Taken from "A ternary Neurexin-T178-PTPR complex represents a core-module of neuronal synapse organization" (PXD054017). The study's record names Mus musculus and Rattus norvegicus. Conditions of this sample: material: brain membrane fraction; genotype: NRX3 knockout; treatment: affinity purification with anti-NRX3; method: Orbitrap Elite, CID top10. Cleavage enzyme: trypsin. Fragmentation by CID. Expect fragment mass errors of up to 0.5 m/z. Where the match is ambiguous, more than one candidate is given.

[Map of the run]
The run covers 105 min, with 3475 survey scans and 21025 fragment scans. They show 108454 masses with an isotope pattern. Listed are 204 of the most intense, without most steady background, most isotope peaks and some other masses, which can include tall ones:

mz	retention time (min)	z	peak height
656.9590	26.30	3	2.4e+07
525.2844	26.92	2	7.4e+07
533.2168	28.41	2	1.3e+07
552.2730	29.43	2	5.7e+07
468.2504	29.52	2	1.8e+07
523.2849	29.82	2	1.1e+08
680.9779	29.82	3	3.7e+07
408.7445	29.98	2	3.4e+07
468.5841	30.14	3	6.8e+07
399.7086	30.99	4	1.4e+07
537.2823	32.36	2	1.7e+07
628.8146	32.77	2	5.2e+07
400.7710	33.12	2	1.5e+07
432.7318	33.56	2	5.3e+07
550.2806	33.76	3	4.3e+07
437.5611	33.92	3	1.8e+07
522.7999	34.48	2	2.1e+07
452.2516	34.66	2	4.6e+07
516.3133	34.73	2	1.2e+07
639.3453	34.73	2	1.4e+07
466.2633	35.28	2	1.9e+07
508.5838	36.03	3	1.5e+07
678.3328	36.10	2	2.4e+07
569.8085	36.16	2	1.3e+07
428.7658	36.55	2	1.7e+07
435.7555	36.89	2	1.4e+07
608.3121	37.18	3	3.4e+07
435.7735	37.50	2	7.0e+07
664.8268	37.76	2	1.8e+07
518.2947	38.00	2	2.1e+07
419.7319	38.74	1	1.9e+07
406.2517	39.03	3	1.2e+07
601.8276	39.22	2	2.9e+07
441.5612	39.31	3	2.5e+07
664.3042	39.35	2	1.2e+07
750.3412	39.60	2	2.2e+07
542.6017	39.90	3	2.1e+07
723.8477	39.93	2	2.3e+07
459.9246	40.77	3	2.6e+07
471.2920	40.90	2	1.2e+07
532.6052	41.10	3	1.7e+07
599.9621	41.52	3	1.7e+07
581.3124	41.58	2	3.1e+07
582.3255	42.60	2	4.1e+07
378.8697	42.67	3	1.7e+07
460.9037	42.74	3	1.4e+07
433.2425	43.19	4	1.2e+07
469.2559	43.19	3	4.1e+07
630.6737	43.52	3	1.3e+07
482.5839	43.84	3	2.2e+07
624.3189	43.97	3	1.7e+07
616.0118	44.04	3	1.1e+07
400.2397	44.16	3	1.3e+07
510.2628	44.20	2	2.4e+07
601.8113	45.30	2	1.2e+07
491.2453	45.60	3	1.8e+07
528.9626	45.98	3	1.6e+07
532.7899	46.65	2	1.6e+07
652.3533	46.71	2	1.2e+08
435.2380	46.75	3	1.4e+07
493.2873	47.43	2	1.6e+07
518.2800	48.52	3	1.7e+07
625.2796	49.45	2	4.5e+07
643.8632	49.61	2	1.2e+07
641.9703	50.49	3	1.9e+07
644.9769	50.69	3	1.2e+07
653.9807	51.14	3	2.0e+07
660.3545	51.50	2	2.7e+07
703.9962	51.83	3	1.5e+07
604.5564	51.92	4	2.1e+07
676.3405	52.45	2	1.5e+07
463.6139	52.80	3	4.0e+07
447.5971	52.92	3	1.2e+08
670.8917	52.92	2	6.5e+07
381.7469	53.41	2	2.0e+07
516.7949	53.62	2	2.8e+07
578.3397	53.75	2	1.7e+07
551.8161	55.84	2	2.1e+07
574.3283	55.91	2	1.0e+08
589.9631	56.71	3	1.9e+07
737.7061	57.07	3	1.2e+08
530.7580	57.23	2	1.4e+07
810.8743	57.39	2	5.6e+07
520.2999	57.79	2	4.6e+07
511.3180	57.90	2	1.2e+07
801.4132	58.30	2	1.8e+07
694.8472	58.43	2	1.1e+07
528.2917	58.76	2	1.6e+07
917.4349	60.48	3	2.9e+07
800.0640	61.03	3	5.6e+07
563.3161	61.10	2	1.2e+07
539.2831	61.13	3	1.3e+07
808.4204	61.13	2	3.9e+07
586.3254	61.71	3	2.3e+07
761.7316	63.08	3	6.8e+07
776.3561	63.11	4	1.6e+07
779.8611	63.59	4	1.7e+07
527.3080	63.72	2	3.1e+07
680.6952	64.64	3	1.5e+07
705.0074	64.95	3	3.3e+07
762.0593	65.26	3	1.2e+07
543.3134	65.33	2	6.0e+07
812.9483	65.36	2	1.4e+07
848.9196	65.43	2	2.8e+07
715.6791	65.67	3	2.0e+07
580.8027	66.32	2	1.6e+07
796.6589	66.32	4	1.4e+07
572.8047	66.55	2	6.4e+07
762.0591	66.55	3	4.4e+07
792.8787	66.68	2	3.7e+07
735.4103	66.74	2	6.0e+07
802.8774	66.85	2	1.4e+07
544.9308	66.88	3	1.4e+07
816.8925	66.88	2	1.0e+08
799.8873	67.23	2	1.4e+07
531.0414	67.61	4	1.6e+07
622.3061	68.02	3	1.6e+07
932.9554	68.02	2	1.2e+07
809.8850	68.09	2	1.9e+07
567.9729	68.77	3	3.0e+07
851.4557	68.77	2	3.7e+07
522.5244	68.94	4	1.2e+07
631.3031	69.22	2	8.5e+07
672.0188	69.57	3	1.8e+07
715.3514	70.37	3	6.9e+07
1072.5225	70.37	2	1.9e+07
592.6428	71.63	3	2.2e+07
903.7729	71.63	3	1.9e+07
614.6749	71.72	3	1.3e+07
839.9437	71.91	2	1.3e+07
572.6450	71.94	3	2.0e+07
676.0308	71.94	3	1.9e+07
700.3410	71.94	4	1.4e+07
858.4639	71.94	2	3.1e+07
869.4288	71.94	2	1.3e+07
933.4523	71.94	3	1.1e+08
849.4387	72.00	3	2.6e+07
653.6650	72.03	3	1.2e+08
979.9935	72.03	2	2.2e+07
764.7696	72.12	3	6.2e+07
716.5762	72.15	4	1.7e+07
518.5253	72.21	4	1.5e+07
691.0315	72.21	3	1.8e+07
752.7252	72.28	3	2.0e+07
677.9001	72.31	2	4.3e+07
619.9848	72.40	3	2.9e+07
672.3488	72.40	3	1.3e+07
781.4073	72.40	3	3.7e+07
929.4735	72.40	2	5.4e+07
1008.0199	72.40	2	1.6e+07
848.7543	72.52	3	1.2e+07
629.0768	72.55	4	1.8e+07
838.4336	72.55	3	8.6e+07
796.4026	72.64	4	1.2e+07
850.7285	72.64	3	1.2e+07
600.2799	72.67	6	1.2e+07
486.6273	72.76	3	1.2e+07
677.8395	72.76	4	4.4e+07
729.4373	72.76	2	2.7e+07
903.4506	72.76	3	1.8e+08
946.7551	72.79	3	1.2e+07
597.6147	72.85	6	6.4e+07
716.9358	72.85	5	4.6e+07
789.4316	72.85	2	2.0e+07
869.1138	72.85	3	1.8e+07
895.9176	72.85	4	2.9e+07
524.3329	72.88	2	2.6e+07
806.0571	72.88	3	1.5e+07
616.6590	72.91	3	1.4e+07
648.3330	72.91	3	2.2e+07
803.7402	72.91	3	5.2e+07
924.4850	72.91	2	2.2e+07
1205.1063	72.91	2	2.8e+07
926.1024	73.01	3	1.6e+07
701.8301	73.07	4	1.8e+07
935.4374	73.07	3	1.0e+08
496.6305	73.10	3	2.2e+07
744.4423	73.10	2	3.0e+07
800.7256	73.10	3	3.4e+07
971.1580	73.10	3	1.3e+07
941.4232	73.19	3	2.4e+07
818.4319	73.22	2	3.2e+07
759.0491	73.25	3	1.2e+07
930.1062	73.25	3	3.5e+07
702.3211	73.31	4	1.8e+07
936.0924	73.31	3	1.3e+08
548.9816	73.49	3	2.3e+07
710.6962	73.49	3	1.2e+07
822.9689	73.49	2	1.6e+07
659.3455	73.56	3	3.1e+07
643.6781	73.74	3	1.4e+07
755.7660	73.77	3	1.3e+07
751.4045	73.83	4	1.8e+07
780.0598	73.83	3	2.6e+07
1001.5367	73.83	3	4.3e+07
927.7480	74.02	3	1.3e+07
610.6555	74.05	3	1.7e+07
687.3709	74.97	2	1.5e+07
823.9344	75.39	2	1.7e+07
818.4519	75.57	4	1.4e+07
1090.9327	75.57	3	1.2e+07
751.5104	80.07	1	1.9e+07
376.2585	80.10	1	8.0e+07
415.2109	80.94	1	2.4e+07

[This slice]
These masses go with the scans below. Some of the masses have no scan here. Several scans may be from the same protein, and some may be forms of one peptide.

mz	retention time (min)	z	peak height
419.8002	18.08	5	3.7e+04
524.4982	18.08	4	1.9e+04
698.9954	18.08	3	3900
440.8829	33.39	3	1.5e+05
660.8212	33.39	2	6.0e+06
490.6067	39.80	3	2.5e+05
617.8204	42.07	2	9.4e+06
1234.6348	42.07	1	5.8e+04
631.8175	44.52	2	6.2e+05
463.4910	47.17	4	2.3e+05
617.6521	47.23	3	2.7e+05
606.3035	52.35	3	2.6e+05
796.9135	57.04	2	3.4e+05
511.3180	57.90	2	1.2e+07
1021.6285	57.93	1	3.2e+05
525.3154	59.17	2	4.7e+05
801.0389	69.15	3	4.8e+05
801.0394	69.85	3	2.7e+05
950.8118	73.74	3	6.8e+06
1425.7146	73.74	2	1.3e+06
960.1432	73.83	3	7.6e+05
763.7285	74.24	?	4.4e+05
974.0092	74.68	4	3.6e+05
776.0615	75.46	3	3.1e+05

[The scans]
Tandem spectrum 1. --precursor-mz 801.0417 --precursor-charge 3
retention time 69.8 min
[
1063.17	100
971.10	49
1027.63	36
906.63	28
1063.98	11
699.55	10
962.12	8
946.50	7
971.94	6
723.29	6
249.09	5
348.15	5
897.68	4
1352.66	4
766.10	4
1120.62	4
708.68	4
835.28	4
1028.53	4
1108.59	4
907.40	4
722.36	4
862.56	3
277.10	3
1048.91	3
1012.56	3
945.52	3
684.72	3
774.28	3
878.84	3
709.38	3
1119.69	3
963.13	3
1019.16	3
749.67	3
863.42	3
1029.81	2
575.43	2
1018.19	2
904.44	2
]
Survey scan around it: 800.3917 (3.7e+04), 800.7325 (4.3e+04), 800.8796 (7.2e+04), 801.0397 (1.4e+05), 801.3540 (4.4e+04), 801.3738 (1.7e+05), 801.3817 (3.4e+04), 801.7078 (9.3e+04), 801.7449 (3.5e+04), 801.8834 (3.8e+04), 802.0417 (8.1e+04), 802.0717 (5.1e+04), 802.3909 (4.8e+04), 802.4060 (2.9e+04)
Matched peaks: 946.50 [y8+]; 1120.62 [y10+]; 906.63 [y16++]; 971.10 [y17++]; 1027.63 [y18++]; 1063.17 [y19++]; 277.10 [b2+]; 348.15 [b3+]; 684.72 [b12++]; 249.09 [a2+]
Peptide call: YLALESMC[Carbamidomethyl]T[Formyl]LASSEFSHEAVK (20%); alternatively YLALES[Formyl]MC[Carbamidomethyl]TLASSEFSHEAVK (10%)
The fragments leave the site open.

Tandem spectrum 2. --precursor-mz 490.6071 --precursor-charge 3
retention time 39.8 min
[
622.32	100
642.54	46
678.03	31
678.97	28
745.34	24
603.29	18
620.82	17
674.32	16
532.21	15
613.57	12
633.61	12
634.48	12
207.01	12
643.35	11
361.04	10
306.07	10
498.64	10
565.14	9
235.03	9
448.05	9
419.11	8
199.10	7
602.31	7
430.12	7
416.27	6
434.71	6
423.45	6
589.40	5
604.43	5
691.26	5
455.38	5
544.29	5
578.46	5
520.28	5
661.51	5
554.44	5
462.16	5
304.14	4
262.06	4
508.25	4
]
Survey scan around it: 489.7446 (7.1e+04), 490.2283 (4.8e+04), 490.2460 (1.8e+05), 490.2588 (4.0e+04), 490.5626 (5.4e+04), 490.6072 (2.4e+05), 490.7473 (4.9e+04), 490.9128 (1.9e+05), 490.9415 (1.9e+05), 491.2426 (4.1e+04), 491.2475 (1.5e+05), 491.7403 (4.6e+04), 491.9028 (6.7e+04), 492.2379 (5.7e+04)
Matched peaks: no ion series assigned
Peptide call: no reliable match

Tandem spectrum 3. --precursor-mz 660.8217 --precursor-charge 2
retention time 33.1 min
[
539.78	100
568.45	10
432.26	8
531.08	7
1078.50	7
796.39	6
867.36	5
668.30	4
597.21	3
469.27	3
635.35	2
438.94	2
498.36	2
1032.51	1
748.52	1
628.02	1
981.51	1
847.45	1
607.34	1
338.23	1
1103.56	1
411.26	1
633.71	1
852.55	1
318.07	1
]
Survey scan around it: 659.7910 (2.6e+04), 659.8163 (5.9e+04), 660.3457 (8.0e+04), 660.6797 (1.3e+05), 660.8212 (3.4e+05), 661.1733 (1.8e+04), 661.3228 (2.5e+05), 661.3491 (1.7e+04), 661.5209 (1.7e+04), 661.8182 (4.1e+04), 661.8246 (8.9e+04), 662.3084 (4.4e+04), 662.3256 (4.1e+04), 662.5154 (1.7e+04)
Matched peaks: 338.23 [y2+]; 469.27 [y3+]; 597.21 [y4+]; 668.30 [y5+]; 796.39 [y6+]; 867.36 [y7+]; 1078.50 [y9+]; 539.78 [y9++]; 635.35 [b6-H2O+]
Peptide call: LEPNAQAQMYR (99%)

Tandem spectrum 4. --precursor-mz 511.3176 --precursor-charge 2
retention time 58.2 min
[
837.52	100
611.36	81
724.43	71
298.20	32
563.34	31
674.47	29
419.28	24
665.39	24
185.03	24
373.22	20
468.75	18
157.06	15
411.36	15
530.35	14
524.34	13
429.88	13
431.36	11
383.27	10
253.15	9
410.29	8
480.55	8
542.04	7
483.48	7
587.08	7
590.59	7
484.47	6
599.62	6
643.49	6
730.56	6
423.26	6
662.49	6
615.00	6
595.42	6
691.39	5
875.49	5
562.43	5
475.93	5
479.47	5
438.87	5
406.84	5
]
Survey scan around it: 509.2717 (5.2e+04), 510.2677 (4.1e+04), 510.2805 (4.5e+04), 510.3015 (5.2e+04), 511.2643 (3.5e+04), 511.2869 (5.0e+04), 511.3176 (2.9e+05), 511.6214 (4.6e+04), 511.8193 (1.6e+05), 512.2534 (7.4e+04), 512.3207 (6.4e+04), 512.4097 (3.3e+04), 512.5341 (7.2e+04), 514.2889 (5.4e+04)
Matched peaks: 423.26 [y3+]; 524.34 [y4+]; 611.36 [y5+]; 724.43 [y6+]; 837.52 [y7+]; 419.28 [y7++]; 475.93 [y8++]; 185.03 [b2+]; 298.20 [b3+]; 411.36 [b4+]; 875.49 [b8+]; 410.29 [y7-H2O++]; 157.06 [a2+]; 383.27 [a4+]
Peptide call: ALLLSTYIK (99%)

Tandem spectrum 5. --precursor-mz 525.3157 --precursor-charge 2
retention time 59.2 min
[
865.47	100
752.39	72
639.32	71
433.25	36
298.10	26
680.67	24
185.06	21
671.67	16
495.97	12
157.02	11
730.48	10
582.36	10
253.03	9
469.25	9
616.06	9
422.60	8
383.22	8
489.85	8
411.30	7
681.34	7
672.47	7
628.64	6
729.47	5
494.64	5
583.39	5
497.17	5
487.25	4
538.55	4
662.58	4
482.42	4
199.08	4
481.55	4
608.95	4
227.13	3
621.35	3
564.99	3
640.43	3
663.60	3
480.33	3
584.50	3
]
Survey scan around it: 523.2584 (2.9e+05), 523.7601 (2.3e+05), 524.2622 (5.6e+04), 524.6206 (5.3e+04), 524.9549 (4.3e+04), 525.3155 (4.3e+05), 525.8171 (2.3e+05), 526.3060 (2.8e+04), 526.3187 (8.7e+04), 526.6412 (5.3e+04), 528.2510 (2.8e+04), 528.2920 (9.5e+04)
Relative to scan 4, the neutral mass is about 28.00 Da heavier. Recurring here: scan 4's b2+, b3+ and b4+. Moved by the same mass, divided by the ion's charge: scan 4's y5+ to 639.32, y6+ to 752.39, y7+ to 865.47, y7++ to 433.25, y8++ to 489.85.
Matched peaks: 639.32 [y5+]; 752.39 [y6+]; 865.47 [y7+]; 433.25 [y7++]; 489.85 [y8++]; 185.06 [b2+]; 298.10 [b3+]; 411.30 [b4+]; 621.35 [y5-H2O+]; 480.33 [b5-H2O+]; 157.02 [a2+]; 640.43 [y5+ isotope]
Peptide call: ALLLST[Formyl]YIK (75%); alternatively ALLLS[Formyl]TYIK (10%)
The fragments leave the site open.

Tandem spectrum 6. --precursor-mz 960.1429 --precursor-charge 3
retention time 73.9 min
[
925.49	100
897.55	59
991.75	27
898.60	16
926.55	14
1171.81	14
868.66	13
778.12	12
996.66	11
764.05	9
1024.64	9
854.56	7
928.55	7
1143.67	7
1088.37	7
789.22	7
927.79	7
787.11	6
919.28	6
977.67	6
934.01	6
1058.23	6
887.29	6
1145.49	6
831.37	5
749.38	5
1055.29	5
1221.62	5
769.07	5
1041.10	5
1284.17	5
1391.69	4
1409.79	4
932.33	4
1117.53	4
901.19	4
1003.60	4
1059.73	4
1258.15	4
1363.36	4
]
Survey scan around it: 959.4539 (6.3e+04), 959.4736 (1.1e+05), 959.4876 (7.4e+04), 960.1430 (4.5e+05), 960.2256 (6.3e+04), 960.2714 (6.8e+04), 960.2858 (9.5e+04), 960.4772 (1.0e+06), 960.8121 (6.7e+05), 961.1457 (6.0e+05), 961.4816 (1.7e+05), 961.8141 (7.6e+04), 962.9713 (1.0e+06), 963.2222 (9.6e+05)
Matched peaks: 897.55 [y8+]; 996.66 [y9+]; 1143.67 [y10+]; 1145.49 [b11+]; 1409.79 [b13+]; 787.11 [b14++]; 868.66 [b15++]; 991.75 [b17++]; 1391.69 [b13-H2O+]; 778.12 [b14-H2O++]; 898.60 [y8+ isotope]
Peptide call: IVS[Formyl]SASTDLQDYTYYFVPAPWLSVK (5%); alternatively IVSS[Formyl]ASTDLQDYTYYFVPAPWLSVK (5%); alternatively IVSSAS[Formyl]TDLQDYTYYFVPAPWLSVK (5%); alternatively [Formyl]-IVSSASTDLQDYTYYFVPAPWLSVK (5%)
The fragments leave the site open.

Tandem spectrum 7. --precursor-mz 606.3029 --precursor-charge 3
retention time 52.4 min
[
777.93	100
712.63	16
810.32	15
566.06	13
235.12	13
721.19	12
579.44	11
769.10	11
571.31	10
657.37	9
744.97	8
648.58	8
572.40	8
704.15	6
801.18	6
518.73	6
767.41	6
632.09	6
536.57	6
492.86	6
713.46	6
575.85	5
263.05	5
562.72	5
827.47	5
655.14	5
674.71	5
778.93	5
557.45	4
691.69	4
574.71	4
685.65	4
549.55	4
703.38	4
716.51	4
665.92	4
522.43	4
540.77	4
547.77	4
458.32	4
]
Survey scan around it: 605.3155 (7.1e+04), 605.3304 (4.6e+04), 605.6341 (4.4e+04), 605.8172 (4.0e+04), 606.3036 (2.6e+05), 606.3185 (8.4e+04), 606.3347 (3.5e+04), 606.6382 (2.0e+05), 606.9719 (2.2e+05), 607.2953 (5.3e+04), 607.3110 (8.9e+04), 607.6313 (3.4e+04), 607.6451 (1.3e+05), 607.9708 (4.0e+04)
Matched peaks: 536.57 [y9++]; 657.37 [y11++]; 721.19 [y12++]; 777.93 [y13++]; 263.05 [b2+]; 632.09 [b5+]; 235.12 [a2+]; 712.63 [y12-NH3++ or y12-H2O++]; 769.10 [y13-H2O++ or y13-NH3++]
Peptide call: YVLQQLSNWQDAHSK (99%)

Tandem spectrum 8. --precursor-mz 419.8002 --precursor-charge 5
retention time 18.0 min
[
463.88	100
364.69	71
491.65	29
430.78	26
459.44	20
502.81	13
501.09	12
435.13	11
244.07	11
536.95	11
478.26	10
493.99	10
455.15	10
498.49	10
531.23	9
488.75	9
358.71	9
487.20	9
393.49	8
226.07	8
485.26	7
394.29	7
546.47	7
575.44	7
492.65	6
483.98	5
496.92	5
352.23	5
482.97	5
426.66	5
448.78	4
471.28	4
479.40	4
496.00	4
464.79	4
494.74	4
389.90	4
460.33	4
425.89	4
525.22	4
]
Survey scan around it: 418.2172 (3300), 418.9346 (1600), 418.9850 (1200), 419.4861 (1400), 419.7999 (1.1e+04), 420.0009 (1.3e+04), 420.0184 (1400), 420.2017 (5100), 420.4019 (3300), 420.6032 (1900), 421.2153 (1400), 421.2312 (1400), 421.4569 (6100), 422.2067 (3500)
Matched peaks: 478.26 [y4+]; 546.47 [y10++]; 364.69 [y10+++]; 487.20 [b4+]; 502.81 [b8++]; 244.07 [b2+ or y2+]; 479.40 [y4+ isotope]
Peptide call: DQDQQHDHPYGAPKPHPK (99%)

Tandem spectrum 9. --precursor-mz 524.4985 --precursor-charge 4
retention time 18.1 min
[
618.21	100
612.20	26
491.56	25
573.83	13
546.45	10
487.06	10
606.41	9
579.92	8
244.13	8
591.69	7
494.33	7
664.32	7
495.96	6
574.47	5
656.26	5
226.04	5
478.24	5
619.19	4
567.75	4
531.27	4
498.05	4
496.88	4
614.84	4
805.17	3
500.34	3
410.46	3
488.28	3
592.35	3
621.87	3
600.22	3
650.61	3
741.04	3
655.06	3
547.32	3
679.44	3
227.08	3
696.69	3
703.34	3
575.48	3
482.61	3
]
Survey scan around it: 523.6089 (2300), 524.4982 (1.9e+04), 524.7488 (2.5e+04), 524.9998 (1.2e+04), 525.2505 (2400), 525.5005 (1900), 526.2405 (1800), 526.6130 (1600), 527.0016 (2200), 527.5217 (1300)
Same neutral mass as scan 8, in a different charge state and at about the same time. Shared peaks include that scan's b4+, y4+ and y10++.
Matched peaks: 478.24 [y4+]; 606.41 [y5+]; 703.34 [y6+]; 546.45 [y10++]; 614.84 [y11++]; 741.04 [y13++]; 579.92 [y15+++]; 487.06 [b4+]; 573.83 [y15-H2O+++]; 491.56 [b13-H2O+++ or b13-NH3+++]; 618.21 [y16+++ or b16+++]
Peptide call: DQDQQHDHPYGAPKPHPK (99%)

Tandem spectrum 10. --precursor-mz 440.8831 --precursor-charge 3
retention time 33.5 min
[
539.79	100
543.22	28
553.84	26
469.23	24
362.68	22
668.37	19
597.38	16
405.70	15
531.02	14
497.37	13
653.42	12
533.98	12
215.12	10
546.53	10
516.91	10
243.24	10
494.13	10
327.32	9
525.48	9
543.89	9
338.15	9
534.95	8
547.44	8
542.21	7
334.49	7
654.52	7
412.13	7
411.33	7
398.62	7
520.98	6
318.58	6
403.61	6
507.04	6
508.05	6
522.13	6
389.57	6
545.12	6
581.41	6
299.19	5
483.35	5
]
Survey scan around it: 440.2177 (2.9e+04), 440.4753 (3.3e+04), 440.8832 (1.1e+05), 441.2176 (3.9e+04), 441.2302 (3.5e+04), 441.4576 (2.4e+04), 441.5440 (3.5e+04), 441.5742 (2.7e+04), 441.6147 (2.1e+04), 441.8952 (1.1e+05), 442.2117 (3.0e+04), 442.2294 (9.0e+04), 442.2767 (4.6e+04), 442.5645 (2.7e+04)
The same neutral mass as scan 3, in a different charge state and at about the same time. Recurring here: that scan's y2+, y3+, y4+, y5+ and y9++.
Matched peaks: 338.15 [y2+]; 469.23 [y3+]; 597.38 [y4+]; 299.19 [y4++]; 668.37 [y5+]; 539.79 [y9++]; 243.24 [b2+]; 525.48 [b5+]; 653.42 [b6+]; 327.32 [b6++]; 362.68 [b7++]; 654.52 [b6+ isotope]
Peptide call: LEPNAQAQMYR (99%)

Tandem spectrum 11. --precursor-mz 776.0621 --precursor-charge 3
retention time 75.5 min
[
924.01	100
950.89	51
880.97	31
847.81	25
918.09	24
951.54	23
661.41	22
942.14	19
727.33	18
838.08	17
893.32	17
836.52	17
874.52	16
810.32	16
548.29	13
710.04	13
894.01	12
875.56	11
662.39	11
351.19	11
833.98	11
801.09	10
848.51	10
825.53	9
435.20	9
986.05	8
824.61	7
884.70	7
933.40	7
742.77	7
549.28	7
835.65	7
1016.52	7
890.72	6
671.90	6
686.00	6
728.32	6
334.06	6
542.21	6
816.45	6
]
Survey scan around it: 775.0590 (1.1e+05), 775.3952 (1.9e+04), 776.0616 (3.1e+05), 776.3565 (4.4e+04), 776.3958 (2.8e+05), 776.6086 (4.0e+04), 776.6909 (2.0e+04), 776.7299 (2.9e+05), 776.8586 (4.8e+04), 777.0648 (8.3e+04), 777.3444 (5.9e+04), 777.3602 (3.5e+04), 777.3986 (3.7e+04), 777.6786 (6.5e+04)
Matched peaks: 435.20 [y4+]; 548.29 [y5+]; 661.41 [y6+]; 874.52 [y8+]; 893.32 [y17++]; 950.89 [y18++]; 542.21 [b5+]; 727.33 [b7+]; 824.61 [b16-H2O++]; 880.97 [b17-H2O++]; 662.39 [y6+ isotope]; 728.32 [b7+ isotope]; 875.56 [y8+ isotope]
Peptide call: [Gln->pyro-Glu]-QALMDNANNLEAALNVLLNSSK (90%)

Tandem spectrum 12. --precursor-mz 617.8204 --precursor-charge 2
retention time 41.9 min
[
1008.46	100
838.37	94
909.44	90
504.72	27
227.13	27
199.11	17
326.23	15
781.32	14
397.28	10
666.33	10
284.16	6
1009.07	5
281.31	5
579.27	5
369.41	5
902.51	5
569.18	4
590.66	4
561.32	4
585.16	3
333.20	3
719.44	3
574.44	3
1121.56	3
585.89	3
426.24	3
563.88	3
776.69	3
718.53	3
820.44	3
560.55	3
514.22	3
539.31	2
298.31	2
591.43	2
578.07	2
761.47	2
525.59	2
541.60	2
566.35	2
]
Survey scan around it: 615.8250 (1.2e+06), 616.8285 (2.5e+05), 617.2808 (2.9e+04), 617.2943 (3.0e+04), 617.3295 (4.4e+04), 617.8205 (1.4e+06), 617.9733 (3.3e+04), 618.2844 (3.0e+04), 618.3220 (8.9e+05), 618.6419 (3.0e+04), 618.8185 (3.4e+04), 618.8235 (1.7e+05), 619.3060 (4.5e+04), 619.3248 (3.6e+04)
Matched peaks: 333.20 [y3+]; 579.27 [y5+]; 666.33 [y6+]; 781.32 [y7+]; 838.37 [y8+]; 909.44 [y9+]; 1008.46 [y10+]; 504.72 [y10++]; 1121.56 [y11+]; 227.13 [b2+]; 326.23 [b3+]; 397.28 [b4+]; 569.18 [b6+]; 902.51 [b9+]; 820.44 [y8-H2O+]; 199.11 [a2+]; 298.31 [a3+]; 369.41 [a4+]; 426.24 [a5+]
Peptide call: ILVAGDSMDSVK (99%)

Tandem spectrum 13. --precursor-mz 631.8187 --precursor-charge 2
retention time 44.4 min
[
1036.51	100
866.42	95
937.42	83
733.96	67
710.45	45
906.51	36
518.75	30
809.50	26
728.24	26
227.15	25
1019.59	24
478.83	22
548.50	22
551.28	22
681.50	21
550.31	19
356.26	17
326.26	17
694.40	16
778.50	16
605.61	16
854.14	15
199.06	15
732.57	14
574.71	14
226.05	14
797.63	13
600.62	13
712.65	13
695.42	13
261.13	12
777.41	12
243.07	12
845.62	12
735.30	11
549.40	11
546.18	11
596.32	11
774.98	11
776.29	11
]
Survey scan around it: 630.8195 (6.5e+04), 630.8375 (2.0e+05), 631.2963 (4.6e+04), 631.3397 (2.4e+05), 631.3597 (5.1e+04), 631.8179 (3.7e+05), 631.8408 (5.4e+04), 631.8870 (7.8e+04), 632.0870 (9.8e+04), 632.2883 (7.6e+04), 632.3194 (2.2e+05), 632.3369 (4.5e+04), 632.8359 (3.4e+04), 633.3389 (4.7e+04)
Matched peaks: 694.40 [y6+]; 809.50 [y7+]; 866.42 [y8+]; 937.42 [y9+]; 1036.51 [y10+]; 518.75 [y10++]; 227.15 [b2+]; 326.26 [b3+]; 551.28 [b6-H2O+]
Peptide call: ILVAGDS[Formyl]MDSVK (25%); alternatively ILVAGDSMDS[Formyl]VK (15%)
The fragments leave the site open.

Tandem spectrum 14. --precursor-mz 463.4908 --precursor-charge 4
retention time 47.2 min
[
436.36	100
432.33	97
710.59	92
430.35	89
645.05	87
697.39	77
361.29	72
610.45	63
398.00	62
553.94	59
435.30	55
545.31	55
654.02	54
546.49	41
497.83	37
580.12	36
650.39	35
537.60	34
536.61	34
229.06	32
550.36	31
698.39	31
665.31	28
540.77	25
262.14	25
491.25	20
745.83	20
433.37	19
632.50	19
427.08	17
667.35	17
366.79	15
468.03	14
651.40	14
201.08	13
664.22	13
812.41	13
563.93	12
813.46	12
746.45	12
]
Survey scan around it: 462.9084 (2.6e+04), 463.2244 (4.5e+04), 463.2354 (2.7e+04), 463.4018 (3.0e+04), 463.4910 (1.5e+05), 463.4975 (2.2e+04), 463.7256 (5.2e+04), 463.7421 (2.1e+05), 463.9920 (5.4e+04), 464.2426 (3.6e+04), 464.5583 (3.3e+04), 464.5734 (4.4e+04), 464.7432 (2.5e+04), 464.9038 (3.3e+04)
Matched peaks: 262.14 [y2+]; 361.29 [y3+]; 432.33 [y4+]; 545.31 [y5+]; 632.50 [y6+]; 553.94 [b9++]; 610.45 [b10++]; 654.02 [b11++]; 436.36 [b11+++]; 710.59 [b12++]; 745.83 [b13++]; 497.83 [b13+++]; 433.37 [y4+ isotope]
Peptide call: KNPDDFKTC[Carbamidomethyl]ISLAVSR (99%)

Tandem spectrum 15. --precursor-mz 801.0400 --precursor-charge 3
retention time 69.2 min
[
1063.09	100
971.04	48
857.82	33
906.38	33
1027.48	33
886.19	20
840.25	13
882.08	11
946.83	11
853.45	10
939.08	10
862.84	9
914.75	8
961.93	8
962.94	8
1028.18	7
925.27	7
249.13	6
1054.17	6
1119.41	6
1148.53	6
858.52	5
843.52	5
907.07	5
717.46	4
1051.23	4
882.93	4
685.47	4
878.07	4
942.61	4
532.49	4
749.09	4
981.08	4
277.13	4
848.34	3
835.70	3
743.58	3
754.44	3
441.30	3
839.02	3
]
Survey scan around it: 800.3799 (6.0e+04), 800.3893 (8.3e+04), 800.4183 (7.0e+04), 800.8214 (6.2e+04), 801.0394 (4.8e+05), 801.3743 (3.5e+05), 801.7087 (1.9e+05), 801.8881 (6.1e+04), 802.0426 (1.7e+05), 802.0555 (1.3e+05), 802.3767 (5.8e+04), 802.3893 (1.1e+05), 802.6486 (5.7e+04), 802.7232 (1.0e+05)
Matched peaks: 1148.53 [y10+]; 717.46 [y13++]; 862.84 [y15++]; 906.38 [y16++]; 971.04 [y17++]; 1027.48 [y18++]; 1063.09 [y19++]; 277.13 [b2+]; 961.93 [y17-H2O++]; 1054.17 [y19-H2O++]; 857.82 [b15-H2O++]; 249.13 [a2+]
Peptide call: YLALESMC[Carbamidomethyl]TLAS[Formyl]SEFSHEAVK (15%); alternatively YLALESMC[Carbamidomethyl]TLASS[Formyl]EFSHEAVK (15%); alternatively YLALESMC[Carbamidomethyl]TLASSEFS[Formyl]HEAVK (10%)
The fragments leave the site open.

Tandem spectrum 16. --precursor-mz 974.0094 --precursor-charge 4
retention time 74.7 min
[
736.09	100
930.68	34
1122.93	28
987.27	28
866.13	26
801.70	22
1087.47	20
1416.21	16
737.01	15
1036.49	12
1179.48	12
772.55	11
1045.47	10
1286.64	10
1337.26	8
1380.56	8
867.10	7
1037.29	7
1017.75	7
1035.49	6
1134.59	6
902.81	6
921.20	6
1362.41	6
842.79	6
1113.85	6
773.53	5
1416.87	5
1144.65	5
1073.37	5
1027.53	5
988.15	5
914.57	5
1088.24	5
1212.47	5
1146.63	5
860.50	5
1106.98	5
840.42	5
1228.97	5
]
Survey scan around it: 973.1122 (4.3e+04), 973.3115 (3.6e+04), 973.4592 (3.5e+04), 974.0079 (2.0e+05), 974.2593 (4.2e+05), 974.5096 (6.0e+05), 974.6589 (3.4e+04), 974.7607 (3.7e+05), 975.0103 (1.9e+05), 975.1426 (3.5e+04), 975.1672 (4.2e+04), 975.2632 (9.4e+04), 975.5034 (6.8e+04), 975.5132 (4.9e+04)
Matched peaks: 736.09 [y13++]; 801.70 [y14++]; 866.13 [y15++]; 930.68 [y16++]; 987.27 [y17++]; 1036.49 [y18++]; 1087.47 [y19++]; 1122.93 [y20++]; 1179.48 [y21++]; 1286.64 [y23++]; 1416.21 [y26++]; 1134.59 [b11+]; 1017.75 [b20++]; 1146.63 [b22++]; 772.55 [b7-H2O+]; 1045.47 [b10-H2O+]; 773.53 [b7-H2O+ isotope]
Peptide call: AVEYLTLSSVASTDVLATVLEEMPPFPERESSILAK (90%)

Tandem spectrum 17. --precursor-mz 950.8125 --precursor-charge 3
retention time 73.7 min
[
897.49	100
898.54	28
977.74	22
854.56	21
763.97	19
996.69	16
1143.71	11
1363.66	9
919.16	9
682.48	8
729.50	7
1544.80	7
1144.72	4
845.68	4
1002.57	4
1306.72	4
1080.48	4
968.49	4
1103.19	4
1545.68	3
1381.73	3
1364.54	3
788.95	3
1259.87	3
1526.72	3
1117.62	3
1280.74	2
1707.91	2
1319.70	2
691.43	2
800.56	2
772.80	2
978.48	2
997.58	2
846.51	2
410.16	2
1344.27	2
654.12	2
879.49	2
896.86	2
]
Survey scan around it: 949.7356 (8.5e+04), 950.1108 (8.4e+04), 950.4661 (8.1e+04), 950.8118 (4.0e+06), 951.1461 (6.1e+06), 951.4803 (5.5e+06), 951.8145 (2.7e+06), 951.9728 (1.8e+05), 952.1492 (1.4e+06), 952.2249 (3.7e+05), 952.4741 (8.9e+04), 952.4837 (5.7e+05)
Matched peaks: 729.50 [y6+]; 800.56 [y7+]; 897.49 [y8+]; 996.69 [y9+]; 1143.71 [y10+]; 1306.72 [y11+]; 1103.19 [y18++]; 1319.70 [y23++]; 1002.57 [b10+]; 1117.62 [b11+]; 1280.74 [b12+]; 1381.73 [b13+]; 691.43 [b13++]; 1544.80 [b14+]; 772.80 [b14++]; 1707.91 [b15+]; 854.56 [b15++]; 977.74 [b17++]; 1259.87 [b22++]; 1363.66 [b13-H2O+]; 682.48 [b13-H2O++]; 1526.72 [b14-H2O+]; 763.97 [b14-H2O++]; 845.68 [b15-H2O++]; 919.16 [b16-H2O++]; 968.49 [b17-H2O++]; 898.54 [y8+ isotope]; 997.58 [y9+ isotope]; 1364.54 [b13-H2O+ isotope]; 1545.68 [b14+ isotope]
Peptide call: IVSSASTDLQDYTYYFVPAPWLSVK (99%)

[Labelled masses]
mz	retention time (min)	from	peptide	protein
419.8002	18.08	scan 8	DQDQQHDHPYGAPKPHPK	Hap1
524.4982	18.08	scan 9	DQDQQHDHPYGAPKPHPK	Hap1
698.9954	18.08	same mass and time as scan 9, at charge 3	DQDQQHDHPYGAPKPHPK	Hap1
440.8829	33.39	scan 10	LEPNAQAQMYR	Ap2a1
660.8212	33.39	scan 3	LEPNAQAQMYR	Ap2a1
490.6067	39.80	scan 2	no label	-
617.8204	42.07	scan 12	ILVAGDSMDSVK	Ap2a1
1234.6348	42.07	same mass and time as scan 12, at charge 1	ILVAGDSMDSVK	Ap2a1
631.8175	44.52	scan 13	ILVAGDS[Formyl]MDSVK (only a guess)	Ap2a1, if the peptide is right
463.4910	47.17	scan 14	KNPDDFKTC[Carbamidomethyl]ISLAVSR	Ap2a1
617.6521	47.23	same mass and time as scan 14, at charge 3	KNPDDFKTC[Carbamidomethyl]ISLAVSR	Ap2a1
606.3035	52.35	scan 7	YVLQQLSNWQDAHSK	Hap1
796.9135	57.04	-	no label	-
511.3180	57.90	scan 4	ALLLSTYIK	Ap2a1 (or a close relative)
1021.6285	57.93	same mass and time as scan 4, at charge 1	ALLLSTYIK	Ap2a1 (or a close relative)
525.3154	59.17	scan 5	ALLLST[Formyl]YIK (site uncertain)	Ap2a1 (or a close relative)
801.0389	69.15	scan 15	YLALESMC[Carbamidomethyl]TLAS[Formyl]SEFSHEAVK (only a guess)	Ap2a1 (or a close relative), if the peptide is right
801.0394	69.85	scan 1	YLALESMC[Carbamidomethyl]T[Formyl]LASSEFSHEAVK (only a guess)	Ap2a1 (or a close relative), if the peptide is right
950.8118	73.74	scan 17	IVSSASTDLQDYTYYFVPAPWLSVK	Ap2a1
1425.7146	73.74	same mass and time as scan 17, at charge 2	IVSSASTDLQDYTYYFVPAPWLSVK	Ap2a1
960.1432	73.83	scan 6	IVS[Formyl]SASTDLQDYTYYFVPAPWLSVK (only a guess)	Ap2a1, if the peptide is right
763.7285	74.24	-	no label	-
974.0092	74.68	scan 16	AVEYLTLSSVASTDVLATVLEEMPPFPERESSILAK	Ap2a1
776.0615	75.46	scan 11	[Gln->pyro-Glu]-QALMDNANNLEAALNVLLNSSK	Tdrd3

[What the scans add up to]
- Scans 3, 4, 5, 10, 12, 14, 16 and 17: 6 peptides of AP-2 complex subunit alpha-1 (Ap2a1, P17426, Mus musculus). These scans cover residues 154-165, 217-232, 236-260, 539-547, 580-615 and 945-955 of its 977 residues. 1 of the peptides could also come from a close relative. Scans 1, 6, 13 and 15 may belong here too.
- Scans 7, 8 and 9: 2 peptides of Huntingtin-associated protein 1 (Hap1, O35668, Mus musculus). These scans cover residues 240-257 and 553-567 of its 628 residues.